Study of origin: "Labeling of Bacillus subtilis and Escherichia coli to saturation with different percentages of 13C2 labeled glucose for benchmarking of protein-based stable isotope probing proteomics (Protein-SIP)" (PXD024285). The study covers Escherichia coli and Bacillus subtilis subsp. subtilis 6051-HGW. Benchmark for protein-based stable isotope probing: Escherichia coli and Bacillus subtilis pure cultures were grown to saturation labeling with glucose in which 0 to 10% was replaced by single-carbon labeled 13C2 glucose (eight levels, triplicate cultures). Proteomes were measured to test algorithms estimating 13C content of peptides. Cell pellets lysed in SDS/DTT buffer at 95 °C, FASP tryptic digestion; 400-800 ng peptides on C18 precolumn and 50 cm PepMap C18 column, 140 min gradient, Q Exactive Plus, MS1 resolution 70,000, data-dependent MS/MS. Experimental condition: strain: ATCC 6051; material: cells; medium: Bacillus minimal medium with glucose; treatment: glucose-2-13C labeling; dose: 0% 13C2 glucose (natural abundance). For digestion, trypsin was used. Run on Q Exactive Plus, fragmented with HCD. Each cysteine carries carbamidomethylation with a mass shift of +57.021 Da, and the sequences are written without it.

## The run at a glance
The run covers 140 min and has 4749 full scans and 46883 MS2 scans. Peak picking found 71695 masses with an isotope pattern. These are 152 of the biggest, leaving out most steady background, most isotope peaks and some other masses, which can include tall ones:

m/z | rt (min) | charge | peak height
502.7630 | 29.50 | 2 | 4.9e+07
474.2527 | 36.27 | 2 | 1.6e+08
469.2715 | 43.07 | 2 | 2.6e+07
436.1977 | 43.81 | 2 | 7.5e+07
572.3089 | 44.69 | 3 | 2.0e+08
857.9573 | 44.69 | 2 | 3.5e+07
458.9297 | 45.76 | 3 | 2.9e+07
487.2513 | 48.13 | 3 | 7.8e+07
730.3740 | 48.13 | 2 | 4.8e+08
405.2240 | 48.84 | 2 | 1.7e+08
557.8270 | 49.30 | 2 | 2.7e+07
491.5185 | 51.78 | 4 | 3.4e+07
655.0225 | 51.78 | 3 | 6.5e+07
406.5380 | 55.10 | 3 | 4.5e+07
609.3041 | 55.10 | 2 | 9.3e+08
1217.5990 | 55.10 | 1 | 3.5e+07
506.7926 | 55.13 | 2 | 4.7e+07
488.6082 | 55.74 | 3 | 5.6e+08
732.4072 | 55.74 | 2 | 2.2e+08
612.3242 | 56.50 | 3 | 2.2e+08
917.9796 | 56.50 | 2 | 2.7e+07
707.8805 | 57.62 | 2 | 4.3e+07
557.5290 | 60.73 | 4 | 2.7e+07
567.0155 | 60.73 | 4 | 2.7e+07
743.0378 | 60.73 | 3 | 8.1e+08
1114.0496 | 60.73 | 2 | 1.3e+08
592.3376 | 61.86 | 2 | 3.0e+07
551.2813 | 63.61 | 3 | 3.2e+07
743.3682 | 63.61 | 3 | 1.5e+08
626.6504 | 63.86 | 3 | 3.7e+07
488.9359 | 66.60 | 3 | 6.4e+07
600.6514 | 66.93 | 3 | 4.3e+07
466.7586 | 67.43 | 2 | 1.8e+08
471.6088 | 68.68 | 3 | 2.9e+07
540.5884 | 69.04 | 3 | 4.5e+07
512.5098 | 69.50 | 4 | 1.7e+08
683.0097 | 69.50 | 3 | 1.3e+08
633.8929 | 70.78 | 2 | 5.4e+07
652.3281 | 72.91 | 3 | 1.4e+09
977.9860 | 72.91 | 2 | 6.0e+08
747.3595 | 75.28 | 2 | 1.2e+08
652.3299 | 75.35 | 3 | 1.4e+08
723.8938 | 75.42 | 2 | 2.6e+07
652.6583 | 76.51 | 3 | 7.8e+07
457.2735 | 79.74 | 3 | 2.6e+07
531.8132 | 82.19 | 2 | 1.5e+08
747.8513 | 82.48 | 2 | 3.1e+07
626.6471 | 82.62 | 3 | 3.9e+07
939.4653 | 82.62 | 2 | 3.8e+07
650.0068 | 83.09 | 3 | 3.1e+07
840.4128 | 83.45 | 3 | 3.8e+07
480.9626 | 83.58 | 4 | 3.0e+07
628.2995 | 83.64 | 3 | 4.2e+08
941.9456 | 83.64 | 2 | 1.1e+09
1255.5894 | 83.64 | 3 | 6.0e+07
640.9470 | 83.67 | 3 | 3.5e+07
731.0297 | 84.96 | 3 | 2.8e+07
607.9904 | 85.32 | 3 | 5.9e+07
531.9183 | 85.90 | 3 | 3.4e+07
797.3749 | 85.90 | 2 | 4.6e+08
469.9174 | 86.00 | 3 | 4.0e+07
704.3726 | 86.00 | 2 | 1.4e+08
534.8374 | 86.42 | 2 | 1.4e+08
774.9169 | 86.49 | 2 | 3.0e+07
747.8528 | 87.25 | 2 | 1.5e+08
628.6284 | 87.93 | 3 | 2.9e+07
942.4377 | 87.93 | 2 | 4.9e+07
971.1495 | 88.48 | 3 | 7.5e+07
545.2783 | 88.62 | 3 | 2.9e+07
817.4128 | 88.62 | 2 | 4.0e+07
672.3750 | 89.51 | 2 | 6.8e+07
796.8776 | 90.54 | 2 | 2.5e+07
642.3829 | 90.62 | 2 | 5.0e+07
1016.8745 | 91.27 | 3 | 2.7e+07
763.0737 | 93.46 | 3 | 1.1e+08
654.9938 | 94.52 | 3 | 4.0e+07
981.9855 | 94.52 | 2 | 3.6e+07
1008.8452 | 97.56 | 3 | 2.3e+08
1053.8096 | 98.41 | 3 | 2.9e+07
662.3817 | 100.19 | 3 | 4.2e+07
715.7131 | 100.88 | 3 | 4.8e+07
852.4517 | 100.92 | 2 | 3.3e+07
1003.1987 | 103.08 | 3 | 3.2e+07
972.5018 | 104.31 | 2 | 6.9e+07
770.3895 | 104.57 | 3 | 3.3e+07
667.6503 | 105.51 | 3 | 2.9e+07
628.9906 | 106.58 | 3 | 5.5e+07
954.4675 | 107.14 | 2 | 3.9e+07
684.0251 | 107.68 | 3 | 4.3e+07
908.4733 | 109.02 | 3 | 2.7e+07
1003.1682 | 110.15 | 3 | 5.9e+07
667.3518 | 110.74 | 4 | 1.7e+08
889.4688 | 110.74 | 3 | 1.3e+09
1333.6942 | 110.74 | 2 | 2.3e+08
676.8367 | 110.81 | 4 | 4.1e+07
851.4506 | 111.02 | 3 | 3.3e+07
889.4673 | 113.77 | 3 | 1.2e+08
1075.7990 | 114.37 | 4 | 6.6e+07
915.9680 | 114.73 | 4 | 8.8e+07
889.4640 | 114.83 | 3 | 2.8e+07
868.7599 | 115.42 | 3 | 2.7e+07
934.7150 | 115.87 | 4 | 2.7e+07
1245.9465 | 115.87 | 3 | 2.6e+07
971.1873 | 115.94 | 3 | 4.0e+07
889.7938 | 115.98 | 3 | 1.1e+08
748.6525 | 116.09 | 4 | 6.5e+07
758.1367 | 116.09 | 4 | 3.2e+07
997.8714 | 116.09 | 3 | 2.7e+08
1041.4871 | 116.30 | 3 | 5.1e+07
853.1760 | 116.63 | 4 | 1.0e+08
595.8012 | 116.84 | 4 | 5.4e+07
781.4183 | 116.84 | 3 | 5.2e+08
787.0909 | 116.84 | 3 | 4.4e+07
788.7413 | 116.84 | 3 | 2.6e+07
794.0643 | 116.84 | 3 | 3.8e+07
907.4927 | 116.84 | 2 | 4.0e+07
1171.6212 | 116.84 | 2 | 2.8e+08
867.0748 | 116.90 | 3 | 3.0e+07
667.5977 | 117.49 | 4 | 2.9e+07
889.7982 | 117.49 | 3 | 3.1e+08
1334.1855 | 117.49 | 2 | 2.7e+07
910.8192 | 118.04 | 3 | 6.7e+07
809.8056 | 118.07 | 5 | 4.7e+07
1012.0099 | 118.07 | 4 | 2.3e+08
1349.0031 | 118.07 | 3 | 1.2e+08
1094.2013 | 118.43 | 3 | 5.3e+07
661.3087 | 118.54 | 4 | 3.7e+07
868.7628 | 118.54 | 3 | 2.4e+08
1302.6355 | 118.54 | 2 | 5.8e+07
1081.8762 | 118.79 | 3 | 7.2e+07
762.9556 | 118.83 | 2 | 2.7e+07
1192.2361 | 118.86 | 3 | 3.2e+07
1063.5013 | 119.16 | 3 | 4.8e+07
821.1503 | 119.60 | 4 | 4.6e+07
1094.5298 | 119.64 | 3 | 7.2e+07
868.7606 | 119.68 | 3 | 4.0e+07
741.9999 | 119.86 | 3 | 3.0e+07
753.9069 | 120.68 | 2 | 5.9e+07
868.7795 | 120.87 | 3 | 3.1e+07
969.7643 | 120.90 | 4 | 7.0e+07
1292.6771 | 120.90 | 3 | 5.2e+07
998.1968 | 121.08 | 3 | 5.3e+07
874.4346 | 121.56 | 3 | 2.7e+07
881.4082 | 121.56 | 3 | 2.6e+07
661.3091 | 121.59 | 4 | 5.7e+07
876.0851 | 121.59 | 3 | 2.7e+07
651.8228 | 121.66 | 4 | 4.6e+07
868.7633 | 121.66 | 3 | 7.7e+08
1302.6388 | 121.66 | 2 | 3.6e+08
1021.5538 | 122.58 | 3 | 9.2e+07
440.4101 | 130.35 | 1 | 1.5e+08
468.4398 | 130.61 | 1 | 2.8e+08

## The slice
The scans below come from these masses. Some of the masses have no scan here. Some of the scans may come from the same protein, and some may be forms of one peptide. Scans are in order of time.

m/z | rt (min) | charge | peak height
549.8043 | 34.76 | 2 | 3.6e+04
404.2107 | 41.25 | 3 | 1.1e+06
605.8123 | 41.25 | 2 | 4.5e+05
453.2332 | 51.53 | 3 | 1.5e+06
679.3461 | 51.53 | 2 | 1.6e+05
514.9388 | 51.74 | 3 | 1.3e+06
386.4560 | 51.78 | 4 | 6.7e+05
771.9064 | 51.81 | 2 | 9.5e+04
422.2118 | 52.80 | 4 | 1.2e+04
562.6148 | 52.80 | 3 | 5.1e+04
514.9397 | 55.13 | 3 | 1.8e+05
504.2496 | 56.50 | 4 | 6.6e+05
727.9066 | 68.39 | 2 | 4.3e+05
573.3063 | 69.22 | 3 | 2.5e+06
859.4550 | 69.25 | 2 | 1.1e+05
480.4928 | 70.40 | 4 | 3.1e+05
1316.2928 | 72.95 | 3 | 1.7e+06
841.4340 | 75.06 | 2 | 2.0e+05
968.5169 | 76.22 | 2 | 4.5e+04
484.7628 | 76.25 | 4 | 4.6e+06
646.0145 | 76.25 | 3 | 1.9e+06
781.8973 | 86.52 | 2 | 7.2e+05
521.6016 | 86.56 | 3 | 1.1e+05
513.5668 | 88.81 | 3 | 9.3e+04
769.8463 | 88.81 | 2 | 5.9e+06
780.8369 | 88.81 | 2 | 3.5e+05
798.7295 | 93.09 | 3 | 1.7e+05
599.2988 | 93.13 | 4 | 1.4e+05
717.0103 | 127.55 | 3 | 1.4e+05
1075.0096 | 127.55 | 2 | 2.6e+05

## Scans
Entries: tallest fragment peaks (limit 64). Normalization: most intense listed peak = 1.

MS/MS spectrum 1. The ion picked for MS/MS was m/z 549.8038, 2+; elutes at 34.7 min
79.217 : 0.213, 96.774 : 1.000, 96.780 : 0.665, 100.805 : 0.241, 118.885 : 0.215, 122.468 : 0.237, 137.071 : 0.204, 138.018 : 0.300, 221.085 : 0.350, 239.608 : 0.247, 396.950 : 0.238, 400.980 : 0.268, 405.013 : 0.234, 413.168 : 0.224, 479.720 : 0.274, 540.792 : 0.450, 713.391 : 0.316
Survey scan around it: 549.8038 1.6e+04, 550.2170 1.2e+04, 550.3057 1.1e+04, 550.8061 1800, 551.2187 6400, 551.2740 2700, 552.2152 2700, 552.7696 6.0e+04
Peptide: QTRPEAAGLR
Posterior probability: 60%
Protein: Uncharacterized protein YwkD (ywkD, P45871), if the peptide is right
Peak identities:
y_7 713.391
precursor-18^2+ 540.792

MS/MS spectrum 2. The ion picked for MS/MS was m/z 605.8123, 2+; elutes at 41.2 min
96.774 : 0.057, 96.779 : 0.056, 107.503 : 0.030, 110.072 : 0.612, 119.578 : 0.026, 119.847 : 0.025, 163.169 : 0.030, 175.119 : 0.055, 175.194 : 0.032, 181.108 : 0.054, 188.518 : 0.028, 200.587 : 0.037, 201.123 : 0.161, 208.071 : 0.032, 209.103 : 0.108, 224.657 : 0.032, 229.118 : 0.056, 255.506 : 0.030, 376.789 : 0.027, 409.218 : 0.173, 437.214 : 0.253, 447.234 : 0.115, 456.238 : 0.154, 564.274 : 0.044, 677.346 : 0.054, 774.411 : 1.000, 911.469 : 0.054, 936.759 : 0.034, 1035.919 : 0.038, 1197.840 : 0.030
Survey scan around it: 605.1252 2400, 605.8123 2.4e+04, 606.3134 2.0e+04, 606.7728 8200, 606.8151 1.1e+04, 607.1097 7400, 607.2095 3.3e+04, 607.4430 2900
Peptide: DIAHPINSSTR
Posterior probability: 99%
Protein: a variant or close relative of Putative septation protein SpoVG (spoVG, P28015)
Peak identities:
y_1 +R 175.119
y_5 564.274
y_7 +PI 774.411
y_8 +H 911.469
y_8^2+ 456.238
b_2 +DI 229.118
b_4 +AH 437.214
y_8-18^2+ 447.234
a_2 201.123
a_4 409.218
int. AH-28 181.108
int. AH 209.103
imm H 110.072

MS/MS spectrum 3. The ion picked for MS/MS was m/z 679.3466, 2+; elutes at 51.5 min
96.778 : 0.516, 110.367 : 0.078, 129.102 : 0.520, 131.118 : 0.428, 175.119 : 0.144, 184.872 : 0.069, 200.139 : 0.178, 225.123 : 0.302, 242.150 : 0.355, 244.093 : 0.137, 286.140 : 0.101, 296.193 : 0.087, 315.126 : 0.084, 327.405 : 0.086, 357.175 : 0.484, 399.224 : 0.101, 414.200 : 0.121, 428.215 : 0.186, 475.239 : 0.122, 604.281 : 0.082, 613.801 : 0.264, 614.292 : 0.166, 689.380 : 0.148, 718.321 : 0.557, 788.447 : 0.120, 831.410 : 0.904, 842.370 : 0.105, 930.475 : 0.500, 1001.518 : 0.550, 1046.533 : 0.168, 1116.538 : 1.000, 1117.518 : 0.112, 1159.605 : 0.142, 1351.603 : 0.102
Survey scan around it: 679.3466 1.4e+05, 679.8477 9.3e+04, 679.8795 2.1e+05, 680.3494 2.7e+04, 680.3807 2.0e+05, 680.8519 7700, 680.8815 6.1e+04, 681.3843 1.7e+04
Peptide: IQDAVLNEYHR
Posterior probability: 99%
Protein: Putative septation protein SpoVG (spoVG, P28015)
Peak identities:
y_1 +R 175.119
y_3 +YH 475.239
y_4 +E 604.281
y_5 +N 718.321
y_6 +L 831.410
y_7 +V 930.475
y_8 +A 1001.518
y_9 +D 1116.538
b_2 +IQ 242.150
b_3 +D 357.175
b_4 +A 428.215
y_10-18^2+ 613.801
y_10-17^2+ 614.292
b_2-17 225.123
int. QD 244.093
int. DAV 286.140
int. DAVL 399.224
int. QDAV 414.200

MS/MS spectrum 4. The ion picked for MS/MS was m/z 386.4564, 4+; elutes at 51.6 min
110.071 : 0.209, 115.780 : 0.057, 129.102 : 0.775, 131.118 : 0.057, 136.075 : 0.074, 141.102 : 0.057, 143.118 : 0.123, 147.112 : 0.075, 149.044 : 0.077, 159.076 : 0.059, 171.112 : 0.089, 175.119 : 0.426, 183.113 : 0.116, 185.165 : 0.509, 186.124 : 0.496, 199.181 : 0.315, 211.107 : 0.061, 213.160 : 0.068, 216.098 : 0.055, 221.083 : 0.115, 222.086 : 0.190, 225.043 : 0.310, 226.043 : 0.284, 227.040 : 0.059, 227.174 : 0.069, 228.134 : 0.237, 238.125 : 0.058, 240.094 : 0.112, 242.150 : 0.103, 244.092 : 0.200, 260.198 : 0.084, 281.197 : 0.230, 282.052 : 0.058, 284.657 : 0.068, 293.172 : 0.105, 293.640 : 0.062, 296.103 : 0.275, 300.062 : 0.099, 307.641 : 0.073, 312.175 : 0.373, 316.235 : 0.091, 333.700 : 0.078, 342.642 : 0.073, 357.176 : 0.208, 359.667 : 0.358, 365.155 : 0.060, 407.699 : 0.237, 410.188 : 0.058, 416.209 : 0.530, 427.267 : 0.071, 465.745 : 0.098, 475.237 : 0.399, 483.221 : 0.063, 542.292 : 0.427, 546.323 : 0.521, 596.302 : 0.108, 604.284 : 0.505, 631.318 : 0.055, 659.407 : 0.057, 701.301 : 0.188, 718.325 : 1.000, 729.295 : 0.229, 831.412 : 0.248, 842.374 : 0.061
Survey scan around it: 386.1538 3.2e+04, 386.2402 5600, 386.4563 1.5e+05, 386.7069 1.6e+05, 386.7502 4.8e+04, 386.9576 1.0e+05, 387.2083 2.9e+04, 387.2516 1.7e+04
Compared with scan 3, the neutral mass is about 185.12 Da heavier. The peaks in common include scan 3's y_1, y_3, y_4, y_5 and y_6. Shifted by that mass: that scan's b_2 to 427.267 (b_4 here), b_3 to 542.292 (b_5 here).
Peptide: GKIQDAVLNEYHR
Posterior probability: 99%
Protein: Putative septation protein SpoVG (spoVG, P28015)
Peak identities:
y_1 +R 175.119
y_2 +H 312.175
y_3 +Y 475.237
y_3^2+ 238.125
y_4 +E 604.284
y_5 +N 718.325
y_5^2+ 359.667
y_6 +L 831.412
y_6^2+ 416.209
y_7^2+ +V 465.745
b_2 +GK 186.124
b_4 +IQ 427.267
b_5 +D 542.292
y_4-18^2+ 293.640
y_5-17 701.301
y_6-17^2+ 407.699
b_3-18 281.197
b_3-18^2+ 141.102
b_6-17 596.302
int. AV-28 143.118
int. AV 171.112
int. VL-28 185.165
int. VL 213.160
int. QD-28 216.098
int. LN 228.134
int. IQ 242.150
int. QD 244.092
int. IQD 357.176
imm H 110.071
imm Y 136.075

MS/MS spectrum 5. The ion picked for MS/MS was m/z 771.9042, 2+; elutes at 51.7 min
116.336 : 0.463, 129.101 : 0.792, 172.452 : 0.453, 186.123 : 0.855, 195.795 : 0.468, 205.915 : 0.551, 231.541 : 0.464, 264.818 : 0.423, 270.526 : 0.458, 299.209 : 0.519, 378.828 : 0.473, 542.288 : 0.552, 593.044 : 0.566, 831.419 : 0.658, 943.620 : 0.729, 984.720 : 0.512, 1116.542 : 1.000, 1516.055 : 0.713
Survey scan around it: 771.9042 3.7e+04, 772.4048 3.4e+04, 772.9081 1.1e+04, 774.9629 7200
The same neutral mass as scan 4, at another charge and at about the same time. The peaks in common include that scan's b_2, b_5 and y_6.
Peptide: GKIQDAVLNEYHR
Posterior probability: 90%
Protein: Putative septation protein SpoVG (spoVG, P28015)
Peak identities:
y_6 831.419
y_9 +DAV 1116.542
b_2 +GK 186.123
b_3 +I 299.209
b_5 +QD 542.288

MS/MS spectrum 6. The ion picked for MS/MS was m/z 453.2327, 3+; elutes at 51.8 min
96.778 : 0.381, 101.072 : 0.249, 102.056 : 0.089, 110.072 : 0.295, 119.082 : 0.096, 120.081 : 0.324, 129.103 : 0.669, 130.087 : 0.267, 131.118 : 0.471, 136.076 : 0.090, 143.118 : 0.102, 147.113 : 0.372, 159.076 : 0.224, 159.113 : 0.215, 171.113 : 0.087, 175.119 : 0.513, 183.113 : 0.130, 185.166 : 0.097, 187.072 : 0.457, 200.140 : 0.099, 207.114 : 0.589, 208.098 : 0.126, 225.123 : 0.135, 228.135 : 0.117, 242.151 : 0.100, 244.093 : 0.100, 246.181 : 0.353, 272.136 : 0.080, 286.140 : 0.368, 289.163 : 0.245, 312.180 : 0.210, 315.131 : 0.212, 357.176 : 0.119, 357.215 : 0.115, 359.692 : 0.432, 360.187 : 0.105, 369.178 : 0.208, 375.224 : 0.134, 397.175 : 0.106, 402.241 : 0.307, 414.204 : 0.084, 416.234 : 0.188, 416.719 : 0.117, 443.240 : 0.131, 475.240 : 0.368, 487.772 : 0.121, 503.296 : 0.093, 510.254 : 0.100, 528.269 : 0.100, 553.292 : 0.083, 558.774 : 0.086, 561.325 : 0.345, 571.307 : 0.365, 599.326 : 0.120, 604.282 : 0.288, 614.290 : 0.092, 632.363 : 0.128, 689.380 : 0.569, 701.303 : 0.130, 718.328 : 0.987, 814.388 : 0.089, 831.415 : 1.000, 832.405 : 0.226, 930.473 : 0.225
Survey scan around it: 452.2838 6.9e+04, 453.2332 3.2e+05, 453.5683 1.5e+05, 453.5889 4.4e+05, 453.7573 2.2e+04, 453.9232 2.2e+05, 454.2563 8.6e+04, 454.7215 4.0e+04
The same neutral mass as scan 3, in a different charge state and at about the same time. The peaks in common include scan 3's b_2, b_3, y_1, y_3, y_4, y_5, y_6 and y_7.
Peptide: IQDAVLNEYHR
Posterior probability: 99%
Protein: Putative septation protein SpoVG (spoVG, P28015)
Peak identities:
y_1 +R 175.119
y_2 +H 312.180
y_3 +Y 475.240
y_4 +E 604.282
y_5 +N 718.328
y_6 +L 831.415
y_7 +V 930.473
y_9^2+ +DA 558.774
b_2 +IQ 242.151
b_3 +D 357.176
y_5-17 701.303
y_6-17 814.388
y_10-17^2+ 614.290
b_2-17 225.123
b_5-17 510.254
int. DAV 286.140
int. QDA 315.131
imm Q 101.072
imm E 102.056
imm H 110.072
imm Y 136.076

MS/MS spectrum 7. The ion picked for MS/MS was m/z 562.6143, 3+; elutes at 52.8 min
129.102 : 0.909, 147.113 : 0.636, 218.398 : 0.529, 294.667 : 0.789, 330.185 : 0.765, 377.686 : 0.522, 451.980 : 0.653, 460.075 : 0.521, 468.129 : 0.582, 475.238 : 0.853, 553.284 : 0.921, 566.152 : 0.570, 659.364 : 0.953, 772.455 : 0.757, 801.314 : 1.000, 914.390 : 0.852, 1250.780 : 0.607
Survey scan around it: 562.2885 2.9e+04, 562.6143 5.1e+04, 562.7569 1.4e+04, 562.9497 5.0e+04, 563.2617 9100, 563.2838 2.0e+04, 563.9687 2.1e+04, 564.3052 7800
Peptide: SIHHIAIICSDYEK
Posterior probability: 90%
Protein: Uncharacterized protein YwkD (ywkD, P45871)
Peak identities:
y_1 +K 147.113
y_6 801.314
y_7 +I 914.390
b_4 475.238
b_5^2+ +I 294.667
b_6 +A 659.364
b_6^2+ 330.185
b_7 +I 772.455
y_1-18 129.102

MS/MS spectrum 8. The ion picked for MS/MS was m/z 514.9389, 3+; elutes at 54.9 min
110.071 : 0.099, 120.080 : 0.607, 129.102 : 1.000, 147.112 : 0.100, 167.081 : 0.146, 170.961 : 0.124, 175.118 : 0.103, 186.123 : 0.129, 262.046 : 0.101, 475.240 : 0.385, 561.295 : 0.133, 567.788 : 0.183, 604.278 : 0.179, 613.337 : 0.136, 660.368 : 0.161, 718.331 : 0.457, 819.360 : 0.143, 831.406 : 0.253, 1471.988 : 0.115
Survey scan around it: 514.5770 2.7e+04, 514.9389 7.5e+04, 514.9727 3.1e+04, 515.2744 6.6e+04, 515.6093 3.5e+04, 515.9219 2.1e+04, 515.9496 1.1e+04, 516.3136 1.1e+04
Same neutral mass as scan 4, in a different charge state, but 3 min later. Recurring here: scan 4's b_2, y_1, y_3, y_4, y_5 and y_6.
Peptide: GKIQDAVLNEYHR
Posterior probability: 99%
Protein: Putative septation protein SpoVG (spoVG, P28015)
Peak identities:
y_1 +R 175.118
y_3 +YH 475.240
y_4 +E 604.278
y_5 +N 718.331
y_6 +L 831.406
b_2 +GK 186.123
b_6 613.337
imm H 110.071

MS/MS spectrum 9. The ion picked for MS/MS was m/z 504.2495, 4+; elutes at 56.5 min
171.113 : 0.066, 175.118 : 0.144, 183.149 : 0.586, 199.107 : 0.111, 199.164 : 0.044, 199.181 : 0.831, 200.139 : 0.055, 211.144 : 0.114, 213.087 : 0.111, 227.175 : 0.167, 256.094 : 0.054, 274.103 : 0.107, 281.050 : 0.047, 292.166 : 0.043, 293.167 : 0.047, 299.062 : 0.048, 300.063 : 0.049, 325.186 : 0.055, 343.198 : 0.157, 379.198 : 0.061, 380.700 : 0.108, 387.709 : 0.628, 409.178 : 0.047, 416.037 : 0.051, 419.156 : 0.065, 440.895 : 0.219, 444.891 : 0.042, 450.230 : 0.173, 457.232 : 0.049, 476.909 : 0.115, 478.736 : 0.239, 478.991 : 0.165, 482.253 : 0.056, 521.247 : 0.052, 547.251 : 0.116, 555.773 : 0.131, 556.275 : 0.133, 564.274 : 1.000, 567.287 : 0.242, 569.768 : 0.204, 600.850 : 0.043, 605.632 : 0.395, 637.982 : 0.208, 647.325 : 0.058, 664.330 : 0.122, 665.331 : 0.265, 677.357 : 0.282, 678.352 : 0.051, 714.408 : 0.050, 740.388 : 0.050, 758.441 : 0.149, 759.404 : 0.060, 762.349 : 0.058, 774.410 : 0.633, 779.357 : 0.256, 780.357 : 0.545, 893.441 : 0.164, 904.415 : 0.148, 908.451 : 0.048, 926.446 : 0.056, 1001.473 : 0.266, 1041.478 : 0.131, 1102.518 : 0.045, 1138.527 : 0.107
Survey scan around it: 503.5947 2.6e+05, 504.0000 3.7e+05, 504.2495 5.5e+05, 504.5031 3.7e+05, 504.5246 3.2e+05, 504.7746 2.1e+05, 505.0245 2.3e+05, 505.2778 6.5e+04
Peptide: TPDGEFRDIAHPINSSTR as its M+1 isotope
Posterior probability: 99%
Protein: a variant or close relative of Putative septation protein SpoVG (spoVG, P28015)
Peak identities:
y_1 +R 175.118
y_4 +SST 450.230
y_5 +N 564.274
y_6 +I 677.357
y_7 +P 774.410
y_7^2+ 387.709
y_15^3+ 567.287
y_16^3+ +D 605.632
y_17^3+ +P 637.982
y_17^4+ 478.736
b_2 +TP 199.107
b_10 1102.518
y_5-17 547.251
y_7-17^2+ 379.198
a_2 171.113
int. PIN 325.186
y_17^4+ isotope 478.991

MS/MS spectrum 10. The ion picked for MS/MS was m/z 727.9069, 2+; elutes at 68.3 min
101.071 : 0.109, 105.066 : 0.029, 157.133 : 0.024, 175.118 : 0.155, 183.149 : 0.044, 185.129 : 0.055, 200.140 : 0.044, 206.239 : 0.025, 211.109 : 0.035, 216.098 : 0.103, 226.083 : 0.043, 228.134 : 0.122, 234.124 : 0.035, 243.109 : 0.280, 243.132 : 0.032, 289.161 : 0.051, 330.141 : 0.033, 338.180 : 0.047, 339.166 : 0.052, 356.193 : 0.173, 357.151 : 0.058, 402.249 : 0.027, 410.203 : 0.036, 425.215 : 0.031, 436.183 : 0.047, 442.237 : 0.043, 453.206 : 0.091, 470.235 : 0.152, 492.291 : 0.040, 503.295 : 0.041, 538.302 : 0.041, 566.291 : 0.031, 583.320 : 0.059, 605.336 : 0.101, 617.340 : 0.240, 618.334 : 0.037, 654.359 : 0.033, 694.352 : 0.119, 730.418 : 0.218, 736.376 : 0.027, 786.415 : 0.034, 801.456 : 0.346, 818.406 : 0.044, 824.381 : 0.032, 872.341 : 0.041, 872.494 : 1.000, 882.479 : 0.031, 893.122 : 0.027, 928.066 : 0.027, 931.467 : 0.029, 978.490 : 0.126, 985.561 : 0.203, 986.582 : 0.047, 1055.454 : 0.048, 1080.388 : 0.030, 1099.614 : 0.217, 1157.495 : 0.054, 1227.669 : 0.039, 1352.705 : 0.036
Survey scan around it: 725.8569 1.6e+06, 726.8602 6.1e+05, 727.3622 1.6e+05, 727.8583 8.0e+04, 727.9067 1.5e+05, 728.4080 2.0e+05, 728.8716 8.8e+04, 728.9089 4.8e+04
Peptide: INQNIAALNTLNR
Posterior probability: 75%
Peak identities:
y_1 +R 175.118
y_2 +N 289.161
y_3 +L 402.249
y_4 +T 503.295
y_5 +N 617.340
y_6 +L 730.418
y_7 +A 801.456
y_8 +A 872.494
y_10 +NI 1099.614
y_11 +Q 1227.669
b_2 +IN 228.134
b_3 +Q 356.193
b_4 +N 470.235
b_5 +I 583.320
b_6 +A 654.359
y_11-18^2+ 605.336
b_2-17 211.109
b_3-18 338.180
b_3-17 339.166
b_4-17 453.206
b_5-17 566.291
a_2 200.140
a_4 442.237
int. IA-28 157.133
int. IA 185.129
int. NT 216.098
int. NQ 243.109
int. NQN 357.151
imm Q 101.071

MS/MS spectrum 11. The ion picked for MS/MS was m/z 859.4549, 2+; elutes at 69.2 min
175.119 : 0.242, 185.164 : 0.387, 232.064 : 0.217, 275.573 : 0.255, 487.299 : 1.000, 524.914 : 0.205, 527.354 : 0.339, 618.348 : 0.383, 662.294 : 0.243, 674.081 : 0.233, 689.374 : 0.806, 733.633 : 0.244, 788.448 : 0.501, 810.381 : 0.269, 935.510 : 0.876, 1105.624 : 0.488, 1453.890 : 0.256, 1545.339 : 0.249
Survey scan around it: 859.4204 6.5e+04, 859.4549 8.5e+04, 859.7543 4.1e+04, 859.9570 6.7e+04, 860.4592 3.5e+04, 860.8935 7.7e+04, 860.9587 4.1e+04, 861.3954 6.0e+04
Peptide: VIDGNNGLFVAMPSKR
Posterior probability: 90%
Protein: Putative septation protein SpoVG (spoVG, P28015)
Peak identities:
y_1 +R 175.119
y_4 +PSK 487.299
y_5 +M 618.348
y_6 +A 689.374
y_7 +V 788.448
y_8 +F 935.510
y_10 +GL 1105.624
a_2 185.164

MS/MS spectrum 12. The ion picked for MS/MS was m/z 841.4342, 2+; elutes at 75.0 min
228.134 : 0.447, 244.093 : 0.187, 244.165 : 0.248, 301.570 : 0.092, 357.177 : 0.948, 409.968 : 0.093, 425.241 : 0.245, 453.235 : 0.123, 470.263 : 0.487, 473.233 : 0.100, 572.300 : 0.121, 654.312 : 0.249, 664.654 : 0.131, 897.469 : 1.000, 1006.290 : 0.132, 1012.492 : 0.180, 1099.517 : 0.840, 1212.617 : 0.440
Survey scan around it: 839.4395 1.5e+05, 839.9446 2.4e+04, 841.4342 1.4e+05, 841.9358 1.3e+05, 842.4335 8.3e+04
Peptide: LNELLSDPEVVNDPK
Posterior probability: 99%
Protein: Peptide chain release factor 1 (prfA, P45872)
Peak identities:
y_2 +PK 244.165
y_4 +ND 473.233
y_5 +V 572.300
y_8 +PEV 897.469
y_9 +D 1012.492
y_10 +S 1099.517
y_11 +L 1212.617
b_2 +LN 228.134
b_3 +E 357.177
b_4 +L 470.263
b_4-17 453.235
int. NE 244.093
int. PEVV 425.241
int. PEVVND 654.312

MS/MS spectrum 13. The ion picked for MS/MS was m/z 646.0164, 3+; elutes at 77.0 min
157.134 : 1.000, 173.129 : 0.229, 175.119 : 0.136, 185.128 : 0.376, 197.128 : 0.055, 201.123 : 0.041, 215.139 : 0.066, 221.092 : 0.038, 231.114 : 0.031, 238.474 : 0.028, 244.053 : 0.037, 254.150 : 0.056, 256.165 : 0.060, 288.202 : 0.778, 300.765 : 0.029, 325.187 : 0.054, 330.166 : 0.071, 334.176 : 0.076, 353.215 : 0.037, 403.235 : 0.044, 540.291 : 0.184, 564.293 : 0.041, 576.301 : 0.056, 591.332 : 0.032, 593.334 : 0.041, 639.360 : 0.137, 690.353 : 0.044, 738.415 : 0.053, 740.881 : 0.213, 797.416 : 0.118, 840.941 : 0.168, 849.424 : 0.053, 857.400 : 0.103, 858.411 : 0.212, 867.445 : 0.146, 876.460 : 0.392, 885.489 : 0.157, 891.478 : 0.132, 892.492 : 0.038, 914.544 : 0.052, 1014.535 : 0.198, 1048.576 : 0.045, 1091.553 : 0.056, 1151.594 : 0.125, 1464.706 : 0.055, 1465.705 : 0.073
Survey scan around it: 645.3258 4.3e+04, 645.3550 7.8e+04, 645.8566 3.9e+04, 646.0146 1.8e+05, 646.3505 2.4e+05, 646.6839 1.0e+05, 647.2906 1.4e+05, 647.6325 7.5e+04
Peptide: AIASITLDHEFVVHDIR
Posterior probability: 99%
Protein: Putative septation protein SpoVG (spoVG, P28015)
Peak identities:
y_1 +R 175.119
y_2 +I 288.202
y_3 +D 403.235
y_4 +H 540.291
y_5 +V 639.360
y_6 +V 738.415
y_7 +F 885.489
y_8 +E 1014.535
y_9 +H 1151.594
y_9^2+ 576.301
y_11^2+ +LD 690.353
y_12^2+ +T 740.881
y_13^2+ +I 797.416
y_14^2+ +S 840.941
y_15^2+ +A 876.460
b_2 +AI 185.128
b_3 +A 256.165
y_15-18^2+ 867.445
b_4-18 325.187
a_2 157.134
int. SI-28 173.129
int. IT-18 197.128
int. SI 201.123
int. IT 215.139
int. TLD 330.166

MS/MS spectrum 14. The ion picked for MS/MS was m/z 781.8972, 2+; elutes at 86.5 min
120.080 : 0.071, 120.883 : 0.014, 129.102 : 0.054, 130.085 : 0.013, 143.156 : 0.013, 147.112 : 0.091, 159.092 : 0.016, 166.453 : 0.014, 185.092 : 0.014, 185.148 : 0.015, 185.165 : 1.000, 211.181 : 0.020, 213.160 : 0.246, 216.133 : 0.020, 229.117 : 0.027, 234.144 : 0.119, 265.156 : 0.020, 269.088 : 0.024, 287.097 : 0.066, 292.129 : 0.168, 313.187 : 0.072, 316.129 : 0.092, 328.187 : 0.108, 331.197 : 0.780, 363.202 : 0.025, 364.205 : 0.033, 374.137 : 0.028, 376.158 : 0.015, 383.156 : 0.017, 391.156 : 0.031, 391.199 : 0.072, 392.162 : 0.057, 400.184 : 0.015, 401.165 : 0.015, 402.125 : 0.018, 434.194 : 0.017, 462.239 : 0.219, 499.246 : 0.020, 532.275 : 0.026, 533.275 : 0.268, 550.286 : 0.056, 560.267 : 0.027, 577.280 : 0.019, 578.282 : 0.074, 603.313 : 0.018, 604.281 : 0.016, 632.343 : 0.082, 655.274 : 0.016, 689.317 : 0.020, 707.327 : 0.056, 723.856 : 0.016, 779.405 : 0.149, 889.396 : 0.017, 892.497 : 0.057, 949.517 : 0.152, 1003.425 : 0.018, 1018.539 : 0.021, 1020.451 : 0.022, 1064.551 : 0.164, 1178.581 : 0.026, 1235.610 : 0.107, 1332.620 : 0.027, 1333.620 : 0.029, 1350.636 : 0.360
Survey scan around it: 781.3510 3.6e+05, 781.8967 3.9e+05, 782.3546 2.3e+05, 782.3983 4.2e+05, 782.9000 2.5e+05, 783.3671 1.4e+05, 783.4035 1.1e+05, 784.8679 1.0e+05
Peptide: VIDGNN[+0.9840]GLFVAMPSK
Posterior probability: 99%
Protein: Putative septation protein SpoVG (spoVG, P28015)
Peak identities:
y_1 +K 147.112
y_2 +S 234.144
y_3 +P 331.197
y_4 +M 462.239
y_5 +A 533.275
y_6 +V 632.343
y_7 +F 779.405
y_8 +L 892.497
y_9 +G 949.517
y_10 +N[+0.9840] 1064.551
y_11 +N 1178.581
y_12 +G 1235.610
y_13 +D 1350.636
b_2 +VI 213.160
b_3 +D 328.187
b_5 +GN 499.246
y_1-18 129.102
y_1-17 130.085
y_2-18 216.133
y_3-18 313.187
y_13-18 1332.620
y_13-17 1333.620
y_14-17^2+ 723.856
a_2 185.165
int. PS 185.092
int. ID 229.117
int. DGN 287.097
int. IDGN 400.184
int. DGNN[+0.9840] 402.125
imm F 120.080

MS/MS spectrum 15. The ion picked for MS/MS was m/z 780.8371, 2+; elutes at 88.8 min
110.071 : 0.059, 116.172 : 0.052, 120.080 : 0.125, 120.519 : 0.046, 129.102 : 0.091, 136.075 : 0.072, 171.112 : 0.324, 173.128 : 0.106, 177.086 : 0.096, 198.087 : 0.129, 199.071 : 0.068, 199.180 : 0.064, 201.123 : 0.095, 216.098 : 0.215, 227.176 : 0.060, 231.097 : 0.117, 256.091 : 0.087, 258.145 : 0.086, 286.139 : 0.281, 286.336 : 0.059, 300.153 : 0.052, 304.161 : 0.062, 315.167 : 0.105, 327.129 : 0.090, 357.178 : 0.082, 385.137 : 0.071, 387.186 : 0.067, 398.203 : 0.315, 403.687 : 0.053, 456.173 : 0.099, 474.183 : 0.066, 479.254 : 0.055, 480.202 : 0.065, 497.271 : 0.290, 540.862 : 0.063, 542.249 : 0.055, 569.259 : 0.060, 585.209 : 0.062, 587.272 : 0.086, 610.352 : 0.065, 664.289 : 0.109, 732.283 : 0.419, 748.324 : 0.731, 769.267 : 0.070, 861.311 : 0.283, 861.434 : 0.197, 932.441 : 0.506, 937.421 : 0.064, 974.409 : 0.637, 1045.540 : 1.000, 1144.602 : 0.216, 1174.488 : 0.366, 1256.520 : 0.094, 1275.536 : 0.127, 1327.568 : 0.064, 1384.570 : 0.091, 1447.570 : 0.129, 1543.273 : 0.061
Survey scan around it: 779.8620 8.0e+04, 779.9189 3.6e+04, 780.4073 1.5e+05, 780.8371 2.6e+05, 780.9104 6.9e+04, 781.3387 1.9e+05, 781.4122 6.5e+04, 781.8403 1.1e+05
Peptide: LGDTEALEFEEAGAS, carrying a sodium ion in place of a proton (+21.982 Da) at an undetermined site
Posterior probability: 90%
Protein: Putative septation protein SpoVG (spoVG, P28015)
Peak identities:
y_2 +AS 177.086
y_5 +E[+21.9819]AG 456.173
y_6 +E 585.209
y_7 +F 732.283
y_8 +E 861.311
y_9 +L 974.409
y_11 +EA 1174.488
y_12 +T 1275.536
y_14 +GD 1447.570
b_2 +LG 171.112
b_3 +D 286.139
b_4 +T 387.186
b_6 +EA 587.272
b_11 1256.520
b_12 +A 1327.568
b_13 +G 1384.570
y_3-18 216.098
b_6-18 569.259
a_3 258.145
int. TE 231.097
imm F 120.080

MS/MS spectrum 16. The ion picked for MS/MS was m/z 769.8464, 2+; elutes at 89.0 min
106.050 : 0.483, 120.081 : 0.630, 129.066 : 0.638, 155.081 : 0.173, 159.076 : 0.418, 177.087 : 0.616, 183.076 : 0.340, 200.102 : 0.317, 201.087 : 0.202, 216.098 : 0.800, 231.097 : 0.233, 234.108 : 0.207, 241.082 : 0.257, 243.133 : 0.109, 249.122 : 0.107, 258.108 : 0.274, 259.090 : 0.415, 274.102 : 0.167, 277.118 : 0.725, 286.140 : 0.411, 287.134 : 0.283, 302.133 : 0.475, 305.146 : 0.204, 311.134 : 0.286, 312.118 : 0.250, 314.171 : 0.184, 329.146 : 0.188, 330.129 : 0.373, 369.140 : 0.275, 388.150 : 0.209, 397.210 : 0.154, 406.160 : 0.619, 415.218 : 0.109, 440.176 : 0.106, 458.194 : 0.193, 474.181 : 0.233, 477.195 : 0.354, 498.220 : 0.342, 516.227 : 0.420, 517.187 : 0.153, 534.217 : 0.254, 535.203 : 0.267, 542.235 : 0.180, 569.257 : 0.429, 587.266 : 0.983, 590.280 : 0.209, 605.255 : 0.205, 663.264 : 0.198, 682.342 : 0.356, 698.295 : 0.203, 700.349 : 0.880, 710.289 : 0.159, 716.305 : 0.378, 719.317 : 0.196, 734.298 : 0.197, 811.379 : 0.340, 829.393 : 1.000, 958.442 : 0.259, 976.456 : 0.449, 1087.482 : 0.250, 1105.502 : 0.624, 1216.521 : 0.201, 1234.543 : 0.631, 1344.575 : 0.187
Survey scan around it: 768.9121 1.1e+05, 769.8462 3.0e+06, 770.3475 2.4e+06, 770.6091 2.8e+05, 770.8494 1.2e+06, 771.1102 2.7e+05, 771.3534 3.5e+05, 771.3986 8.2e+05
Relative to scan 15, this peptide measures about 21.98 Da lighter. The peaks in common include scan 15's b_3, b_6 and y_2. Shifted by that mass: scan 15's b_11 to 1234.543, y_7 to 710.289.
Peptide: LGDTEALEFEEAGAS
Posterior probability: 99%
Protein: Putative septation protein SpoVG (spoVG, P28015)
Peak identities:
y_1 +S 106.050
y_2 +A 177.087
y_3 +G 234.108
y_4 +A 305.146
y_7 +FEE 710.289
b_3 +LGD 286.140
b_5 +TE 516.227
b_6 +A 587.266
b_7 +L 700.349
b_8 +E 829.393
b_9 +F 976.456
b_10 +E 1105.502
b_11 +E 1234.543
y_2-18 159.076
y_3-18 216.098
y_4-18 287.134
b_5-18 498.220
b_6-18 569.257
b_7-18 682.342
b_8-18 811.379
b_9-18 958.442
b_10-18 1087.482
b_11-18 1216.521
b_13-18 1344.575
int. AG 129.066
int. EA-18 183.076
int. AGA 200.102
int. EA 201.087
int. TE 231.097
int. EE-18 241.082
int. LE 243.133
int. EF-28 249.122
int. EAG 258.108
int. EE 259.090
int. GDT 274.102
int. EF 277.118
int. TEA 302.133
int. EEA-18 312.118
int. EAL 314.171
int. EAGA 329.146
int. EEA 330.129
int. EFE-18 388.150
int. EFE 406.160
int. TEAL 415.218
int. FEEA 477.195
int. EFEE 535.203
imm F 120.081

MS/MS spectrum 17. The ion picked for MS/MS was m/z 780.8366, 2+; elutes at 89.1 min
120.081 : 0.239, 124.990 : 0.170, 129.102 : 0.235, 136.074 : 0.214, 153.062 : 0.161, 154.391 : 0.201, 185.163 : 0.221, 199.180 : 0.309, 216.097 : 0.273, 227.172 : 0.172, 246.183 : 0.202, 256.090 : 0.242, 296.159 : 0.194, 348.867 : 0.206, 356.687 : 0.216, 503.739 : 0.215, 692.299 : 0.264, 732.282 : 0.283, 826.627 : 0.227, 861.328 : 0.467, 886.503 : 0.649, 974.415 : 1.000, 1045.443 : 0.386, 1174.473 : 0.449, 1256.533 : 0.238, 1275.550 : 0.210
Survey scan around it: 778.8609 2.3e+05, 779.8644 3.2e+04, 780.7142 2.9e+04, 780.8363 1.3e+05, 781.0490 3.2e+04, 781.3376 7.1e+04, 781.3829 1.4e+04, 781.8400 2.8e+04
The same precursor as scan 15 and at about the same time. A modification may sit on another residue here, which would move the fragments between the two sites. The peaks in common include scan 15's b_11, y_7, y_8, y_9, y_11 and y_12.
Peptide: LGDTEALEFEEAGAS plus a sodium ion in place of a proton (+21.982 Da), site not determined
Posterior probability: 90%
Protein: Putative septation protein SpoVG (spoVG, P28015)
Peak identities:
y_7 732.282
y_8 +E 861.328
y_9 +L 974.415
y_10 +A 1045.443
y_11 +E 1174.473
y_12 +T 1275.550
b_11 1256.533
y_3-18 216.097
imm F 120.081

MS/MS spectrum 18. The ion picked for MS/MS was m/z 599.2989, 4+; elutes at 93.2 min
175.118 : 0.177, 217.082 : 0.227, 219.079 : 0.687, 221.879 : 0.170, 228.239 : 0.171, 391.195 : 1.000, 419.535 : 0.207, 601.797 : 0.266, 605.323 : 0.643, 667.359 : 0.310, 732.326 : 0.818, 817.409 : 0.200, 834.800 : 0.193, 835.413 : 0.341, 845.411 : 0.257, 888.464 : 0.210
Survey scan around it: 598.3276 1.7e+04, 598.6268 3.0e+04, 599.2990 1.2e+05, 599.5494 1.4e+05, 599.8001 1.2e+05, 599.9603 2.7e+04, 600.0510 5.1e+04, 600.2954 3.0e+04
Peptide: DMVKEEISELQKETETLSER
Posterior probability: 90%
Protein: Peptide chain release factor 1 (prfA, P45872)
Peak identities:
y_1 +R 175.118
y_3 +SE 391.195
y_5 +TL 605.323
y_7 +TE 835.413
y_11^2+ 667.359
b_6 732.326
b_7 +I 845.411
y_7-18 817.409
y_10-18^2+ 601.797
a_2 219.079
int. SE 217.082

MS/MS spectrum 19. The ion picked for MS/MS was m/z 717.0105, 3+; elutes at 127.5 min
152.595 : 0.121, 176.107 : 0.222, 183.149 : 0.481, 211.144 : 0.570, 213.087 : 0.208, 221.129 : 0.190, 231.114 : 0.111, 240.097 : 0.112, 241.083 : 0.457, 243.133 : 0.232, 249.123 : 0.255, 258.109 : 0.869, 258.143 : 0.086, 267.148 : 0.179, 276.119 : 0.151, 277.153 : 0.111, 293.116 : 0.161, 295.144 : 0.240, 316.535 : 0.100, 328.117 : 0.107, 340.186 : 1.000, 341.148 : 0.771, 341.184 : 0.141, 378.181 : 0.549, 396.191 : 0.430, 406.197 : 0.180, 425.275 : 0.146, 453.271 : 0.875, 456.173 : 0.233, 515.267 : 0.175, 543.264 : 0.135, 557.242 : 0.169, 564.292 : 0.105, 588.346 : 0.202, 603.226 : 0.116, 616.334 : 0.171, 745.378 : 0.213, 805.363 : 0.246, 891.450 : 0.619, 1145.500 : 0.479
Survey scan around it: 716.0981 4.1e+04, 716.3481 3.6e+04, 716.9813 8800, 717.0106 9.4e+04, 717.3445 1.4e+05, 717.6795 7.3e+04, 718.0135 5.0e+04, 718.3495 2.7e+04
Peptide: FTFFFDPDQLPLELYEQ
Posterior probability: 90%
Protein: Uncharacterized protein YwkD (ywkD, P45871)
Peak identities:
y_2 +EQ 276.119
y_7 891.450
b_2 +FT 249.123
b_3 +F 396.191
b_4 +F 543.264
b_6 +FD 805.363
b_9 +PDQ 1145.500
y_2-18 258.109
b_2-18 231.114
b_3-18 378.181
a_2 221.129
a_4 515.267
int. DPD 328.117
int. PLE 340.186
int. PDQ 341.148
int. ELY 406.197
int. LPLE 453.271
int. DPDQ 456.173
int. FFFD 557.242
int. PLELY 616.334
int. PLELYE 745.378

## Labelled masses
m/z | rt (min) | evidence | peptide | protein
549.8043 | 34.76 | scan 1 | QTRPEAAGLR (uncertain) | ywkD, if the peptide is right
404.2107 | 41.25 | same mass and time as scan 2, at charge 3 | DIAHPINSSTR | a variant or close relative of spoVG
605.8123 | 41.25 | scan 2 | DIAHPINSSTR | a variant or close relative of spoVG
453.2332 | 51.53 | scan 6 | IQDAVLNEYHR | spoVG
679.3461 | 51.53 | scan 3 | IQDAVLNEYHR | spoVG
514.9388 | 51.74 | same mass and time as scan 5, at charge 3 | GKIQDAVLNEYHR | spoVG
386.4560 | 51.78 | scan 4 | GKIQDAVLNEYHR | spoVG
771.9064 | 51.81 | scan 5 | GKIQDAVLNEYHR | spoVG
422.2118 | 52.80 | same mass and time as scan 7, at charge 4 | SIHHIAIICSDYEK | ywkD
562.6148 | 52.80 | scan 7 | SIHHIAIICSDYEK | ywkD
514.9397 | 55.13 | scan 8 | GKIQDAVLNEYHR | spoVG
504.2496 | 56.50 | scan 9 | TPDGEFRDIAHPINSSTR as its M+1 isotope | a variant or close relative of spoVG
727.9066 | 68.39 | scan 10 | INQNIAALNTLNR (uncertain) | -
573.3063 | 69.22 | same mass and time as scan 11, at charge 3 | VIDGNNGLFVAMPSKR | spoVG
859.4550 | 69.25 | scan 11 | VIDGNNGLFVAMPSKR | spoVG
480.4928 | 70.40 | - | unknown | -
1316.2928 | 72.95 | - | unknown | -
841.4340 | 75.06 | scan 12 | LNELLSDPEVVNDPK | prfA
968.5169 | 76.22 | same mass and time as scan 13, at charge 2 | AIASITLDHEFVVHDIR | spoVG
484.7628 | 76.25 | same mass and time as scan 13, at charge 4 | AIASITLDHEFVVHDIR | spoVG
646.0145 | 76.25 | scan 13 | AIASITLDHEFVVHDIR | spoVG
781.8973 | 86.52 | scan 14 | VIDGNN[+0.9840]GLFVAMPSK | spoVG
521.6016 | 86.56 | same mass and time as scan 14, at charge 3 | VIDGNN[+0.9840]GLFVAMPSK | spoVG
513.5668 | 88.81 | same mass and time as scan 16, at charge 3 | LGDTEALEFEEAGAS | spoVG
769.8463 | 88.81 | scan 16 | LGDTEALEFEEAGAS | spoVG
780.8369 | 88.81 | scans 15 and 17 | LGDTEALEFEEAGAS and a sodium ion in place of a proton (+21.982 Da), position not fixed by the fragments | spoVG
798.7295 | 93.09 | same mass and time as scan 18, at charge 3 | DMVKEEISELQKETETLSER | prfA
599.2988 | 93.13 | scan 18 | DMVKEEISELQKETETLSER | prfA
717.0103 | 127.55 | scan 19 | FTFFFDPDQLPLELYEQ | ywkD
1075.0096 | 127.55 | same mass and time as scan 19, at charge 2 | FTFFFDPDQLPLELYEQ | ywkD

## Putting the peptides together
- Scans 2, 3, 4, 5, 6, 8, 9, 11, 13, 14, 15, 16 and 17: 8 peptides of Putative septation protein SpoVG (spoVG, P28015) or of its close relatives.
- Scans 7 and 19: 2 peptides of Uncharacterized protein YwkD (ywkD, P45871). These scans cover residues 5-18 and 112-128 of its 128 residues. Scan 1 may belong here too.
- Scans 12 and 18: 2 peptides of Peptide chain release factor 1 (prfA, P45872). These scans cover residues 15-29 and 75-94 of its 356 residues.